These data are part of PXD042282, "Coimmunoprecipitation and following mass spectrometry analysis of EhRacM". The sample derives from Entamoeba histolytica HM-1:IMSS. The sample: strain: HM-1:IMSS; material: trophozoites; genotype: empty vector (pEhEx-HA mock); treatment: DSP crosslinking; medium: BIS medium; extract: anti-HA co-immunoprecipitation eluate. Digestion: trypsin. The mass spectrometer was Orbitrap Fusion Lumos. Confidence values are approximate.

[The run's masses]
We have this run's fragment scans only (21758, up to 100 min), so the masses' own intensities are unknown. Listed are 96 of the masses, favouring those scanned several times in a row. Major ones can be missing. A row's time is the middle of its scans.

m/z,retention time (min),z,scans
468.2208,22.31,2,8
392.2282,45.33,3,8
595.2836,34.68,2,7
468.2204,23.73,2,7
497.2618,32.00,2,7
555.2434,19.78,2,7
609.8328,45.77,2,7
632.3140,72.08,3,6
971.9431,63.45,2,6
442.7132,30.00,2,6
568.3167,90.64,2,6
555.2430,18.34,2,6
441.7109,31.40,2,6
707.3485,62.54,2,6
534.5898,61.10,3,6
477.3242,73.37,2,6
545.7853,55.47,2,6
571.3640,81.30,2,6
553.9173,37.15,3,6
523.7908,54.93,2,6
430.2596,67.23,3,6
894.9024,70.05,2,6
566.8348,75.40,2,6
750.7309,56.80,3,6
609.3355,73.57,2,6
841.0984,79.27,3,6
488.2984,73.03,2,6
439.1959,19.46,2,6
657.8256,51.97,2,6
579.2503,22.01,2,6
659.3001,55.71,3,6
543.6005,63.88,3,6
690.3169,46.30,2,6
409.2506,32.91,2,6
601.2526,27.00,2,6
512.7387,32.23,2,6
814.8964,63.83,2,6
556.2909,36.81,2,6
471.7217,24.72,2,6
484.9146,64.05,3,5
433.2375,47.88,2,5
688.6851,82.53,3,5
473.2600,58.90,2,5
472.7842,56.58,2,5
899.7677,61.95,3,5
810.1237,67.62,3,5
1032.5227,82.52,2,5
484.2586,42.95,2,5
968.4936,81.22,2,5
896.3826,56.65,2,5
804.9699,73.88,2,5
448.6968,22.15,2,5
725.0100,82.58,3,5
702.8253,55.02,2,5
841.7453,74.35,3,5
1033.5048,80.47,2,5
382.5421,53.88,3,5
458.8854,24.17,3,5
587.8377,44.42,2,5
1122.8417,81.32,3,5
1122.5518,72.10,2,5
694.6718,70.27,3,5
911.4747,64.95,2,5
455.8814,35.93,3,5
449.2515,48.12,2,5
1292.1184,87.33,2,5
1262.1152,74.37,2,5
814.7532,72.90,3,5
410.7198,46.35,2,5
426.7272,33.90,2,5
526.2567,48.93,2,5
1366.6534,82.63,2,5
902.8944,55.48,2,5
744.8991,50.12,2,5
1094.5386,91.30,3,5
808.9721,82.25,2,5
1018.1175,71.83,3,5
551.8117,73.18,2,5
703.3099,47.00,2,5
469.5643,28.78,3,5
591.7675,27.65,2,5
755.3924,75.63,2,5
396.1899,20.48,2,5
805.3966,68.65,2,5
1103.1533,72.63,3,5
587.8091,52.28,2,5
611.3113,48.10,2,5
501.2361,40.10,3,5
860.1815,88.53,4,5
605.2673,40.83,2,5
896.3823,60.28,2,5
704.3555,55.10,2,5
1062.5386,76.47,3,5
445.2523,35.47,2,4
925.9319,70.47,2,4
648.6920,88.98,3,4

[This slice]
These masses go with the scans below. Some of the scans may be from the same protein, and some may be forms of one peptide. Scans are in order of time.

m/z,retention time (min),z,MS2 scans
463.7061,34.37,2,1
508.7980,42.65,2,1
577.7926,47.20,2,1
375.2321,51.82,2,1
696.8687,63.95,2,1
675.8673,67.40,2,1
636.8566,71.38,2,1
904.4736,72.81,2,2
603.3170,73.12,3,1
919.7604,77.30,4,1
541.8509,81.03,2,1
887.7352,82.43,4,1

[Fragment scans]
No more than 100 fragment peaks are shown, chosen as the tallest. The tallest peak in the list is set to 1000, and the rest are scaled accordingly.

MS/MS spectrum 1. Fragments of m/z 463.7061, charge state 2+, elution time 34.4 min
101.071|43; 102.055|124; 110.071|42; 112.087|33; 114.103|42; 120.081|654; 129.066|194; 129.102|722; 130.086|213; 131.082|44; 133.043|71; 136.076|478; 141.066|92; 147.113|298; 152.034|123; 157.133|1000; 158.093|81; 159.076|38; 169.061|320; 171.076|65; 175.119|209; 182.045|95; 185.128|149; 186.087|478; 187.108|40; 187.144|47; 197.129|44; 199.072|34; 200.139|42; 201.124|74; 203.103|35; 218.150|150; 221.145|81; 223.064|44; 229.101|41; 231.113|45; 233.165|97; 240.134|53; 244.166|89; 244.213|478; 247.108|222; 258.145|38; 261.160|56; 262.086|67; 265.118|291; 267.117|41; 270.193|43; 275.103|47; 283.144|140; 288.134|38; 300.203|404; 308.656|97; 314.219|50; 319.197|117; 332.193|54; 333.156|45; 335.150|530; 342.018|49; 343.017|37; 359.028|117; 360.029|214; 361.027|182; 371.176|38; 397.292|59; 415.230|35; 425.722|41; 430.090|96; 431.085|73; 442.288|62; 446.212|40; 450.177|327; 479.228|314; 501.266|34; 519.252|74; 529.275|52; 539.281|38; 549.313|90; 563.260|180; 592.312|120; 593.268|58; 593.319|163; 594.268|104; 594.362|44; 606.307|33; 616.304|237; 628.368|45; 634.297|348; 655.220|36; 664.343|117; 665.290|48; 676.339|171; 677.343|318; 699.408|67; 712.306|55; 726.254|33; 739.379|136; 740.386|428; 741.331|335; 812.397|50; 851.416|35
Interpreted peaks: y1 +R 175.119, y2 +C(cam) 335.150, y3 +D 450.177, y4 +I 563.260, y5 +A 634.297, y1-NH3 158.093, b2-H2O 275.103, a1 102.055, a2 265.118, immonium R-NH3 112.087, immonium C(cam) 133.043, immonium Y 136.076
Peptide call: EYAIDC(cam)R (prob. 98%)

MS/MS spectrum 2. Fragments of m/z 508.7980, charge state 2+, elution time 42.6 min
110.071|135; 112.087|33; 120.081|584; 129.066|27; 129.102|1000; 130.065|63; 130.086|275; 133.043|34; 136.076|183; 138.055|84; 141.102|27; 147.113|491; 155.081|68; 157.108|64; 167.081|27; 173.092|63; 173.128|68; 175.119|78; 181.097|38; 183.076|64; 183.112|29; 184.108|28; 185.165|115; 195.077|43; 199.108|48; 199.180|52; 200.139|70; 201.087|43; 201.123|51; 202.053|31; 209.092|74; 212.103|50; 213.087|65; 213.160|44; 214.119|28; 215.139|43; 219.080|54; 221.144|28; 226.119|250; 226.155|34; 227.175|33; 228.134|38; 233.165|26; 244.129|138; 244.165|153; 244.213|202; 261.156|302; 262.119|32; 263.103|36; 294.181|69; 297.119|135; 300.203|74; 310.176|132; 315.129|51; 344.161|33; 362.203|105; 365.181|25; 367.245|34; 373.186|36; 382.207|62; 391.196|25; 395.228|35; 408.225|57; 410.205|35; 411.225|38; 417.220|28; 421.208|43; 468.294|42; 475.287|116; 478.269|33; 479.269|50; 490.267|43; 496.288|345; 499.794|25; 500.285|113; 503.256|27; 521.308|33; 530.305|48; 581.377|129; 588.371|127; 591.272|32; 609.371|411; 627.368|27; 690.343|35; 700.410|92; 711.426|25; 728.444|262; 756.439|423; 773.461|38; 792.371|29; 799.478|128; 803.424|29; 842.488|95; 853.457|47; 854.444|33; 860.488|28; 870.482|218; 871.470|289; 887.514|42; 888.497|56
Interpreted peaks: y1 +K 147.113, y2 +N 261.156, y3 +F 408.225, y4 +I 521.308, y7 +PIE 860.488, b3 +RPI 367.245, b4 +E 496.288, b5 +I 609.371, b6 +F 756.439, b7 +N 870.482, y1-H2O 129.102, y1-NH3 130.086, y2-NH3 244.129, y3-NH3 391.196, b7-NH3 853.457, a4 468.294, a5 581.377, a6 728.444, a7 842.488, p-H2O 2+ 499.794, p-NH3 2+ 500.285, immonium R-NH3 112.087, immonium F 120.081
Peptide call: RPIEIFNK (prob. 99%)

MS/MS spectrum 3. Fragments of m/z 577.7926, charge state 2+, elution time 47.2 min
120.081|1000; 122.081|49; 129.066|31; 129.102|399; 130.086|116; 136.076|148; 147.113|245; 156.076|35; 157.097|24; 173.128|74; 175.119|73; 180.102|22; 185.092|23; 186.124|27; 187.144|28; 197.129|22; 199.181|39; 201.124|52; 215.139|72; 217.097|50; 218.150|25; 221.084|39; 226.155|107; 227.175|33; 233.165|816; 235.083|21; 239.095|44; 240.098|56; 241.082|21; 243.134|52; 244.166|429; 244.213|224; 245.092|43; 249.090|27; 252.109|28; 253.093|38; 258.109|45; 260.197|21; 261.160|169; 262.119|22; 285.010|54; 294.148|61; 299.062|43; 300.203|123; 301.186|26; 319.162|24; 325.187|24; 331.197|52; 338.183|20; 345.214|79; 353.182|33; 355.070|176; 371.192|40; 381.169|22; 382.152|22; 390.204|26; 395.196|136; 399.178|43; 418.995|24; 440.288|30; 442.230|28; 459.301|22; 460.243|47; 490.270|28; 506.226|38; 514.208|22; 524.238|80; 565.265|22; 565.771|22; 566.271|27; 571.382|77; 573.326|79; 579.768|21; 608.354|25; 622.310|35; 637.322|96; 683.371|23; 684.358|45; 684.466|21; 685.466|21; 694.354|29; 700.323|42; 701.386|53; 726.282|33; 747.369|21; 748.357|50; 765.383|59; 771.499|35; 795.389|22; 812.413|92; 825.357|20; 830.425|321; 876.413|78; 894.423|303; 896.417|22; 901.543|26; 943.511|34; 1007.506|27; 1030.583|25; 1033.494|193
Interpreted peaks: y1 +K 147.113, y2 +M(ox) 294.148, y3 +T 395.196, y4 +E 524.238, y5 +L 637.322, y5 2+ 319.162, y6 +Q 765.383, y7 +E 894.423, y8 +I 1007.506, b2 +FI 261.160, b3 +E 390.204, y1-H2O 129.102, y1-NH3 130.086, y3-CH4SO 331.197, y4-CH4SO 460.243, y4-H2O 506.226, y5-CH4SO 573.326, y6-CH4SO 701.386, y6-H2O 747.369, y6-NH3 748.357, y7-CH4SO 830.425, y7-H2O 876.413, y8-CH4SO 943.511, a2 233.165, internal-IE-CO 215.139, internal-EQ-H2O 240.098, internal-IE 243.134, internal-TM(ox) 249.090, internal-EQ 258.109, internal-IEQ-H2O 353.182, internal-IEQ 371.192, immonium F 120.081
Peptide call: FIEQLETM(ox)K (prob. 99%)

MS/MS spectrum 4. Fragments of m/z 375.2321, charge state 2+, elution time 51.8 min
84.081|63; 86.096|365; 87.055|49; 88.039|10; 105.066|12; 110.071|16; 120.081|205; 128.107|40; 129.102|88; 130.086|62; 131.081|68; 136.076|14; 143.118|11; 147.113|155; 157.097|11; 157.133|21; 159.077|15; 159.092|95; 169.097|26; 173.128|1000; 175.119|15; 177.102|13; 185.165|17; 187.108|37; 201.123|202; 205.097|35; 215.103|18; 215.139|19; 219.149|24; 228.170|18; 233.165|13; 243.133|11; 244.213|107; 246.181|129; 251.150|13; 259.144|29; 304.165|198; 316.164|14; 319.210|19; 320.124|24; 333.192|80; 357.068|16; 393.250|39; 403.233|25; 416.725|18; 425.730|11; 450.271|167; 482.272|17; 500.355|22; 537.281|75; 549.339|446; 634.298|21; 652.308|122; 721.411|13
Interpreted peaks: y1 +K 147.113, y2 +V 246.181, y3 +F 393.250, y4 +G 450.271, y5 +V 549.339, b2 +SI 201.123, y1-H2O 129.102, y1-NH3 130.086, y2-H2O 228.170, a2 173.128, internal-VG 157.097, internal-GF-CO 177.102, internal-GF 205.097, internal-VGF 304.165, internal-VGFV 403.233, immonium K-NH3 84.081, immonium L/I 86.096, immonium F 120.081
Peptide call: SIVGFVK (prob. 99%)

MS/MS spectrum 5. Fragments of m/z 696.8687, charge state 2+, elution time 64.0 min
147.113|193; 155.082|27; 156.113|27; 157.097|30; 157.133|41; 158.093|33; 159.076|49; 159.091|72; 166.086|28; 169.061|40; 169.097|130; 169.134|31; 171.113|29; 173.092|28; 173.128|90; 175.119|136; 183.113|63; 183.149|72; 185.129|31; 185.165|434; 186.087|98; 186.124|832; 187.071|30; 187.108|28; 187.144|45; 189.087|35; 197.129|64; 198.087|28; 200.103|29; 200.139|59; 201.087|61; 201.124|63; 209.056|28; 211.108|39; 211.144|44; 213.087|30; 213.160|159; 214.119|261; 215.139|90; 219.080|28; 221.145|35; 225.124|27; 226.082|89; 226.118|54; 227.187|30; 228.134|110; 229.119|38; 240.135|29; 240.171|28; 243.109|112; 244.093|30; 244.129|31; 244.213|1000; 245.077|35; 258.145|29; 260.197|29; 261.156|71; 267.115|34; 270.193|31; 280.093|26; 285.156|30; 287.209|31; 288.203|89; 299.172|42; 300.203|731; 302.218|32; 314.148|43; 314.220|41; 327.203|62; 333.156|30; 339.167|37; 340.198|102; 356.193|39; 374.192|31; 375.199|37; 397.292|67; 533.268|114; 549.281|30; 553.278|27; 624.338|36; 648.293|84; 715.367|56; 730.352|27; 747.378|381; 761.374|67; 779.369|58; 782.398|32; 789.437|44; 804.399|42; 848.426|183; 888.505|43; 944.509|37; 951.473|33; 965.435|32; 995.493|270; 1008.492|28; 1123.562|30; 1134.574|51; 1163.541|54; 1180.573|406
Interpreted peaks: y1 +R 175.119, y4 +SWT 549.281, y6 +PT 747.378, y6 2+ 374.192, y7 +T 848.426, y8 +F 995.493, y9 +Q 1123.562, y10 +G 1180.573, b2 +VI 213.160, y1-NH3 158.093, y6-NH3 730.352, y9-H2O 2+ 553.278, y10-NH3 1163.541, a2 185.165, internal-IGQ 299.172, internal-GQF 333.156, immonium W 159.091
Peptide call: VIGQFTPTSWTR (prob. 99%)

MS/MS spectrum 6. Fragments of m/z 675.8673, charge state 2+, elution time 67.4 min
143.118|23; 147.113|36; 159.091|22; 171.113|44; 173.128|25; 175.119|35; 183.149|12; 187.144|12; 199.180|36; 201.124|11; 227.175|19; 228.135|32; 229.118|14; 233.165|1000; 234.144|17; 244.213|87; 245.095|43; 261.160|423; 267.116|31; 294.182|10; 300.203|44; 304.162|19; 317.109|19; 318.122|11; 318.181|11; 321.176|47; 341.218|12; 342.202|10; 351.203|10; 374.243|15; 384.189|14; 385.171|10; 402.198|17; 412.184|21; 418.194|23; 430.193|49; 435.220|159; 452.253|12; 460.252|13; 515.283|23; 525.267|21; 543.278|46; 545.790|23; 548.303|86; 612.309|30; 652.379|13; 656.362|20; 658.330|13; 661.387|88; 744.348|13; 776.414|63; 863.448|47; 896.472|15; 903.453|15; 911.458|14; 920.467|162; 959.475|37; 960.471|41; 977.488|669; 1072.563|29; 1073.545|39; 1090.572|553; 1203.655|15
Interpreted peaks: y1 +K 147.113, y2 +S 234.144, y3 +S 321.176, y4 +N 435.220, y5 +L 548.303, y6 +L 661.387, y7 +D 776.414, y8 +S 863.448, y9 +G 920.467, y10 +G 977.488, y11 +I 1090.572, y11 2+ 545.790, y12 +I 1203.655, b2 +FI 261.160, b3 +I 374.243, y4-NH3 418.194, y10-H2O 959.475, y10-NH3 960.471, y11-H2O 1072.563, y11-NH3 1073.545, a2 233.165, internal-IG-CO 143.118, internal-IG 171.113, internal-II-CO 199.180, internal-DL-CO 201.124, internal-II 227.175, internal-LN 228.135, internal-DL 229.118, internal-GGSD 317.109, internal-LLN 341.218, internal-DLL 342.202, internal-LNSS 402.198
Peptide call: FIIGGSDLLNSSK (prob. 99%)

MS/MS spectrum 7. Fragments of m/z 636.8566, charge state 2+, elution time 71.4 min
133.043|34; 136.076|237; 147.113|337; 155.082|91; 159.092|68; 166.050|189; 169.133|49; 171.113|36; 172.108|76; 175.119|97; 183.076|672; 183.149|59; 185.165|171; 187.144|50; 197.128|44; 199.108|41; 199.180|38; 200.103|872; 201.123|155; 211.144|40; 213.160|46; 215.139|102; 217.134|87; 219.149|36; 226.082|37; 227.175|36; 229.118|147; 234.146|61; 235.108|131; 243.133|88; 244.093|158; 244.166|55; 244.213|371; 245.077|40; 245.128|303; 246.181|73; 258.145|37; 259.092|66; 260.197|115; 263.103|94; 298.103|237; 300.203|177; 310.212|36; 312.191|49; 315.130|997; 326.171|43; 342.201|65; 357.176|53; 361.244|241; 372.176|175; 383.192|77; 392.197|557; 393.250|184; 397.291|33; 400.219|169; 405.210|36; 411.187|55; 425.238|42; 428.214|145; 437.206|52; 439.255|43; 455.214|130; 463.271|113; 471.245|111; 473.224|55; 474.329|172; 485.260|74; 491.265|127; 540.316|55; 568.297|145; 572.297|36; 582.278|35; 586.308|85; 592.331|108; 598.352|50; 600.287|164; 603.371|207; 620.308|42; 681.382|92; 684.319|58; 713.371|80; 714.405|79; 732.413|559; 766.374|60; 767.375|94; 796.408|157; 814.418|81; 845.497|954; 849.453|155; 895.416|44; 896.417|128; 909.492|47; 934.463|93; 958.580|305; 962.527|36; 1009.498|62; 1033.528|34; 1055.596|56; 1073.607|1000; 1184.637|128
Interpreted peaks: y1 +K 147.113, y2 +I 260.197, y3 +T 361.244, y4 +L 474.329, y5 +E 603.371, y6 +E 732.413, y7 +I 845.497, y8 +I 958.580, y9 +D 1073.607, b2 +AQ 200.103, b3 +D 315.130, b4 +I 428.214, y6-H2O 714.405, y9-H2O 1055.596, y10-NH3 1184.637, y10-H2O 2+ 592.331, b2-NH3 183.076, b3-NH3 298.103, b4-NH3 411.187, a2 172.108, a4 400.219, internal-LT-CO 187.144, internal-LT-H2O 197.128, internal-II-CO 199.180, internal-DI-CO 201.123, internal-LT 215.139, internal-II 227.175, internal-DI 229.118, internal-IE 243.133, internal-QD 244.093, internal-EE 259.092, internal-DII 342.201, internal-QDI 357.176, internal-IEE 372.176, internal-DIIE 471.245, internal-EELT 473.224, internal-IIEE 485.260
Peptide call: AQDIIEELTIK (prob. 99%)

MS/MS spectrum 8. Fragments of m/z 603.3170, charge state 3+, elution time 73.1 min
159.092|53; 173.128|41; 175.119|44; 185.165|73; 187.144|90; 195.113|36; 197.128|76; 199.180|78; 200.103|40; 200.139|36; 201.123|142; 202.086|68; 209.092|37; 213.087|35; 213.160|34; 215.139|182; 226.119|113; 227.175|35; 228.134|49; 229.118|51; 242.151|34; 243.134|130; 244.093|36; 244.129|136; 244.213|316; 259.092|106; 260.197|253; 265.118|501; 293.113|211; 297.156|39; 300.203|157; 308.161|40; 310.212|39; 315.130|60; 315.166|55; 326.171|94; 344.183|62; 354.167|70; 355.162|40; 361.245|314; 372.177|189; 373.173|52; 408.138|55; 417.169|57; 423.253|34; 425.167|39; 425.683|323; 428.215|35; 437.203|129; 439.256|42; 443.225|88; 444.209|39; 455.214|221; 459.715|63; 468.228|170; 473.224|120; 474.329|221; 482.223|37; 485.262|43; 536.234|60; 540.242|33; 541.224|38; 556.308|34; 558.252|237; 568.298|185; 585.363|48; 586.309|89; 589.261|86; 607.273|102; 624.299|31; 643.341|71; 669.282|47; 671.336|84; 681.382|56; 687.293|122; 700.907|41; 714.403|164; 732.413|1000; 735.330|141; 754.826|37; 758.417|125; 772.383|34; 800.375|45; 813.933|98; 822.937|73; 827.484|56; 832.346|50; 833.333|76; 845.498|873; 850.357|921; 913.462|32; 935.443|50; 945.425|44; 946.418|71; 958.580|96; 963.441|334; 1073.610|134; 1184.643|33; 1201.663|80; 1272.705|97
Against scan 7, the neutral mass is about 535.23 Da heavier. Recurring here: scan 7's y2, y3, y4, y6, y7, y8 and y9. Shifted by that mass: that scan's b2 to 735.330 (b6 here), b3 to 850.357 (b7 here), b4 to 963.441 (b8 here).
Interpreted peaks: y2 +IK 260.197, y3 +T 361.245, y4 +L 474.329, y6 +EE 732.413, y7 +I 845.498, y7 2+ 423.253, y8 +I 958.580, y9 +D 1073.610, y10 +Q 1201.663, y11 +A 1272.705, y12 2+ +K 700.907, y13 2+ +D 758.417, y14 2+ +E 822.937, b2 +YE 293.113, b3 +D 408.138, b4 +K 536.234, b5 +A 607.273, b6 +Q 735.330, b7 +D 850.357, b7 2+ 425.683, b8 +I 963.441, b8 2+ 482.223, y5-H2O 585.363, y6-H2O 714.403, y7-H2O 827.484, y10-NH3 1184.643, y14-H2O 2+ 813.933, b5-H2O 589.261, b7-H2O 832.346, b7-NH3 833.333, b7-NH3 2+ 417.169, b8-H2O 945.425, b8-NH3 946.418, b8-H2O 2+ 473.224, a2 265.118, a8 935.443, internal-LT-CO 187.144, internal-LT-H2O 197.128, internal-II-CO 199.180, internal-AQ 200.103, internal-KA 200.139, internal-DI-CO 201.123, internal-LT 215.139, internal-II 227.175, internal-DI 229.118, internal-IE 243.134, internal-QD 244.093, internal-DK 244.129, internal-EE 259.092, internal-AQD 315.130, internal-DKA 315.166, internal-ELT-H2O 326.171, internal-ELT 344.183, internal-IEE-H2O 354.167, internal-EDK-H2O 355.162, internal-IEE 372.177, internal-EDK 373.173, internal-AQDI 428.215, internal-DKAQ 443.225, internal-EDKA 444.209, internal-IIEE 485.262
Peptide call: YEDKAQDIIEELTIK (prob. 99%)

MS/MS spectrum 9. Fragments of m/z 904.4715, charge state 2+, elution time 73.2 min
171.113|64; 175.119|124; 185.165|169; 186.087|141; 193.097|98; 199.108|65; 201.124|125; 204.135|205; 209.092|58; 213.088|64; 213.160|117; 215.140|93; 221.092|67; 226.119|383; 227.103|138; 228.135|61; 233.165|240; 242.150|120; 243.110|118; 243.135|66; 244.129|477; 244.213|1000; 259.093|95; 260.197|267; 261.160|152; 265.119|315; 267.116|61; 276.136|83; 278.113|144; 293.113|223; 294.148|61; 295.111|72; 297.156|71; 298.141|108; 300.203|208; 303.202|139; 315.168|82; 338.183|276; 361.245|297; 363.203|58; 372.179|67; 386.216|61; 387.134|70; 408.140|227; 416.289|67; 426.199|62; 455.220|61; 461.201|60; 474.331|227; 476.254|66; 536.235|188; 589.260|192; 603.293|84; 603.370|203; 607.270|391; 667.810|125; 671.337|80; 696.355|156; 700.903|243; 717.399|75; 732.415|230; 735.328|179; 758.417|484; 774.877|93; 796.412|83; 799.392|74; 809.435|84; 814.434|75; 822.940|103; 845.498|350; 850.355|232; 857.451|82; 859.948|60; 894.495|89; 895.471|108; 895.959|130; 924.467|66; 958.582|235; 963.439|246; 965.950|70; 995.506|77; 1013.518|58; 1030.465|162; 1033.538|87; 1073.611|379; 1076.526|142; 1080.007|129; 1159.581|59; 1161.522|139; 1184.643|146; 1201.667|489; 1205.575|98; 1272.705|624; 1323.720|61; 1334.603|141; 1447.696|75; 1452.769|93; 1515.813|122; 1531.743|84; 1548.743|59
The same neutral mass as scan 8, in a different charge state and at about the same time. Shared peaks include that scan's y7, y8, y9, y10, y11, y12 2+, y13 2+ and y14 2+.
Interpreted peaks: y2 +IK 260.197, y3 +T 361.245, y4 +L 474.331, y5 +E 603.370, y6 +E 732.415, y7 +I 845.498, y8 +I 958.582, y9 +D 1073.611, y10 +Q 1201.667, y11 +A 1272.705, y12 2+ +K 700.903, y13 2+ +D 758.417, y14 2+ +E 822.940, b2 +YE 293.113, b3 +D 408.140, b4 +K 536.235, b5 +A 607.270, b6 +Q 735.328, b7 +D 850.355, b8 +I 963.439, b9 +I 1076.526, b10 +E 1205.575, b10 2+ 603.293, b11 +E 1334.603, b11 2+ 667.810, b12 +L 1447.696, b13 +T 1548.743, b13 2+ 774.877, y10-NH3 1184.643, b5-H2O 589.260, a2 265.119, p-H2O 2+ 895.471, p-NH3 2+ 895.959, internal-LT 215.140, internal-IE 243.135, internal-DK 244.129, internal-EE 259.093, internal-DKA 315.168, internal-IEE 372.179
Peptide call: YEDKAQDIIEELTIK (prob. 99%)

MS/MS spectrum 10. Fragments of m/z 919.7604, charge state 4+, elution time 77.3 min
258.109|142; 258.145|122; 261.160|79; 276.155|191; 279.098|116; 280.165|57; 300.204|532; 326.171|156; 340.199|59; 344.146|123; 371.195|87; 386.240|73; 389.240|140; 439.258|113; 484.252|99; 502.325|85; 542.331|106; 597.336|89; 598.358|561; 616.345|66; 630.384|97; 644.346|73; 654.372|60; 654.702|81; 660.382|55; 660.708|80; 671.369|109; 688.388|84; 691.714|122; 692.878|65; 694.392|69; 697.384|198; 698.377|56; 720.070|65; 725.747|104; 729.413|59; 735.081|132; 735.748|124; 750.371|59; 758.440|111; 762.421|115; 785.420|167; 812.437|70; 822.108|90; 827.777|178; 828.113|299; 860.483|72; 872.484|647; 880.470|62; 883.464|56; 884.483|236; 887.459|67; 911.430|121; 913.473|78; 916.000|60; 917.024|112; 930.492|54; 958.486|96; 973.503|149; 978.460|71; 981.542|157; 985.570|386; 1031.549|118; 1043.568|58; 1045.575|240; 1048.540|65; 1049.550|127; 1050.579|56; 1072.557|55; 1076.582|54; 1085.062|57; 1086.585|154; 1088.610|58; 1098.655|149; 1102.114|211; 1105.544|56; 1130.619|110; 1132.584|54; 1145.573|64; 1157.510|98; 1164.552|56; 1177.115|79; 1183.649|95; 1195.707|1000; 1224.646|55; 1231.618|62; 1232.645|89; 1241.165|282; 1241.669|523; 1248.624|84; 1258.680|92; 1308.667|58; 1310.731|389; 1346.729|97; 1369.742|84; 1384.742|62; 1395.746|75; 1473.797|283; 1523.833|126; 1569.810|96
Interpreted peaks: y2 +EK 276.155, y3 +L 389.240, y4 +L 502.325, y5 +Q 630.384, y6 +Q 758.440, y7 +N 872.484, y8 +I 985.570, y9 +L 1098.655, y10 +P 1195.707, y10 2+ 598.358, y11 +D 1310.731, y12 +Y 1473.797, b4 386.240, b6 +GV 542.331, b7 +E 671.369, b8 +N 785.420, b9 +V 884.483, b10 +F 1031.549, b11 +V 1130.619, b12 +Q 1258.680, b13 +H 1395.746, b13 2+ 698.377, b14 +K 1523.833, b14 2+ 762.421, b16 2+ +PV 860.483, b17 2+ +L 917.024, b18 2+ +E 981.542, b18 3+ 654.702, b19 2+ +Q 1045.575, b19 3+ 697.384, b20 2+ +L 1102.114, b20 3+ 735.081, b21 2+ +Y 1183.649, b22 2+ +D 1241.165, b22 3+ 827.777, y2-H2O 258.145, b22-NH3 2+ 1232.645, internal-EQ 258.109, internal-YD 279.098, internal-DPL 326.171, internal-LEQ 371.195, internal-PVLE 439.258, internal-INQQ 484.252, internal-PLINQQ 694.392, b22 3+ 13C 828.113, b22 2+ 13C 1241.669
Peptide call: KSVAGVENVFVQHKPVLEQLYDPLINQQLLEK (prob. 99%)

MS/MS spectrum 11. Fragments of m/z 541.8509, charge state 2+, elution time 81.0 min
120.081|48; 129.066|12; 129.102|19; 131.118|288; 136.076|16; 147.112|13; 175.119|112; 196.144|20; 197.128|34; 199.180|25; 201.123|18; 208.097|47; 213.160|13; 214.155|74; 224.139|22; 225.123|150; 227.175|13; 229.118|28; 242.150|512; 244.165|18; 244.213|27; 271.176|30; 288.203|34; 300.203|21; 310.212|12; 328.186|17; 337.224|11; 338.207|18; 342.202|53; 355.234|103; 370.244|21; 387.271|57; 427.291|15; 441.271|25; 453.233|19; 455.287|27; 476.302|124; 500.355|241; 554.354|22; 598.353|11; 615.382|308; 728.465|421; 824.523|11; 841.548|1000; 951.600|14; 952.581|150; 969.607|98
Interpreted peaks: y1 +R 175.119, y2 +L 288.203, y3 +V 387.271, y4 +I 500.355, y5 +D 615.382, y6 +I 728.465, y7 +L 841.548, y8 +Q 969.607, b2 +IQ 242.150, b3 +L 355.234, y2-NH3 271.176, y3-NH3 370.244, y5-NH3 598.353, y7-NH3 824.523, y8-H2O 951.600, y8-NH3 952.581, y8-H2O 2+ 476.302, b2-H2O 224.139, b2-NH3 225.123, b3-H2O 337.224, b3-NH3 338.207, a2 214.155, internal-LI-CO 199.180, internal-ID-CO 201.123, internal-IV 213.160, internal-LI 227.175, internal-ID 229.118, internal-DIV 328.186, internal-LID 342.202, internal-IDIV 441.271, internal-LIDI 455.287
Peptide call: IQLIDIVLR (prob. 99%)

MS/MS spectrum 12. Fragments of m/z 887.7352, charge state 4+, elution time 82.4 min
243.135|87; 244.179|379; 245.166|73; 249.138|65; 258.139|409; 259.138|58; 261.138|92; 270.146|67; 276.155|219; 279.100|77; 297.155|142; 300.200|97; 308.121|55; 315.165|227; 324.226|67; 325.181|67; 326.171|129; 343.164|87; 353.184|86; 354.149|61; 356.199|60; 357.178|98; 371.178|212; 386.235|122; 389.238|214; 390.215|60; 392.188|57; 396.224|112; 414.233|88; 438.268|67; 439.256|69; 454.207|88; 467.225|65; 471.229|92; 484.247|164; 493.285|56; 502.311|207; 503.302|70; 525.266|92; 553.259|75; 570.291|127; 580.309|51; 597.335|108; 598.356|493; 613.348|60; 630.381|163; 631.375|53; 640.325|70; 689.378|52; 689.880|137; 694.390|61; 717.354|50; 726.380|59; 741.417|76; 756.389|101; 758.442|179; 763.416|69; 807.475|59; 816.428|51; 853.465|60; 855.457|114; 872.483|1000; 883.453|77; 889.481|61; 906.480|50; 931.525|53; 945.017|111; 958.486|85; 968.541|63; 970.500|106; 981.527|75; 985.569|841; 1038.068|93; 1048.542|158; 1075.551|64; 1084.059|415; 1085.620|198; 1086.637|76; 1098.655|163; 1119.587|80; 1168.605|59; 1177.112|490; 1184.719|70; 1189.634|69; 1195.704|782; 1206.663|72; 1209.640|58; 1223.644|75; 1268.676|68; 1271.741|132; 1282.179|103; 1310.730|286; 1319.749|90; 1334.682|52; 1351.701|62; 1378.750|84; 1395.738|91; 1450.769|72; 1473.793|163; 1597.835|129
Relative to scan 10, the neutral mass is about 128.10 Da lighter. The peaks in common include scan 10's y6, y7, y8, y9, y10, y10 2+, y11 and y12. Shifted by that mass, divided by the ion's charge: scan 10's b6 to 414.233 (b5 here), b9 to 756.389 (b8 here), b14 to 1395.738 (b13 here), b19 2+ to 981.527 (b18 2+ here), b20 2+ to 1038.068 (b19 2+ here).
Interpreted peaks: y2 +EK 276.155, y3 +L 389.238, y5 +QL 630.381, y6 +Q 758.442, y7 +N 872.483, y8 +I 985.569, y8 2+ 493.285, y9 +L 1098.655, y10 +P 1195.704, y10 2+ 598.356, y11 +D 1310.730, y12 +Y 1473.793, b4 315.165, b5 +V 414.233, b8 +ENV 756.389, b13 1395.738, b18 2+ 981.527, b19 2+ +L 1038.068, b21 2+ +YD 1177.112, b23 2+ +PL 1282.179, y6-NH3 741.417, y7-NH3 855.457, y8-NH3 968.541, b4-H2O 297.155, b5-H2O 396.224, b6-H2O 525.266, b21-NH3 2+ 1168.605, b26-H2O 2+ 1450.769, internal-LE 243.135, internal-PLI 324.226, internal-DPL 326.171, internal-VEN 343.164, internal-AGVE 357.178, internal-PLIN 438.268, internal-PVLE 439.256, internal-PLINQQ 694.390
Peptide call: SVAGVENVFVQHKPVLEQLYDPLINQQLLEK (prob. 99%)

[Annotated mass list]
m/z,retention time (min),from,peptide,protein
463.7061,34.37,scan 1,EYAIDC(cam)R,"Phosphatidylserine synthase, putative (C4M0P6)"
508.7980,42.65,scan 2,RPIEIFNK,Sec1 family protein (A0A8U0WPJ0)
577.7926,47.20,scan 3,FIEQLETM(ox)K,Sec1 family protein (A0A8U0WPJ0)
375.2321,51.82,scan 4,SIVGFVK,Sec1 family protein (A0A8U0WPJ0)
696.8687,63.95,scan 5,VIGQFTPTSWTR,"Phosphatidylserine synthase, putative (C4M0P6)"
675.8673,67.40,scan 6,FIIGGSDLLNSSK,Sec1 family protein (A0A8U0WPJ0)
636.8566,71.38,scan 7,AQDIIEELTIK,Sec1 family protein (A0A8U0WPJ0)
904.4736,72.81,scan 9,YEDKAQDIIEELTIK,Sec1 family protein (A0A8U0WPJ0)
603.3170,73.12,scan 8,YEDKAQDIIEELTIK,Sec1 family protein (A0A8U0WPJ0)
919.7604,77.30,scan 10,KSVAGVENVFVQHKPVLEQLYDPLINQQLLEK,Sec1 family protein (A0A8U0WPJ0)
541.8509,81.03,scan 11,IQLIDIVLR,Sec1 family protein (A0A8U0WPJ0)
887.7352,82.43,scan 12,SVAGVENVFVQHKPVLEQLYDPLINQQLLEK,Sec1 family protein (A0A8U0WPJ0)

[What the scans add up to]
- Scans 1 and 5: 2 peptides of Phosphatidylserine synthase, putative (EHI_009800, C4M0P6). These scans cover residues 151-157 and 272-283 of its 442 residues.
- Scans 2, 3, 4, 6, 7, 8, 9, 10, 11 and 12: 9 peptides of Sec1 family protein (EHI_160900, A0A8U0WPJ0). These scans cover residues 381-395, 402-410, 417-424, 427-465 and 507-528 of its 529 residues.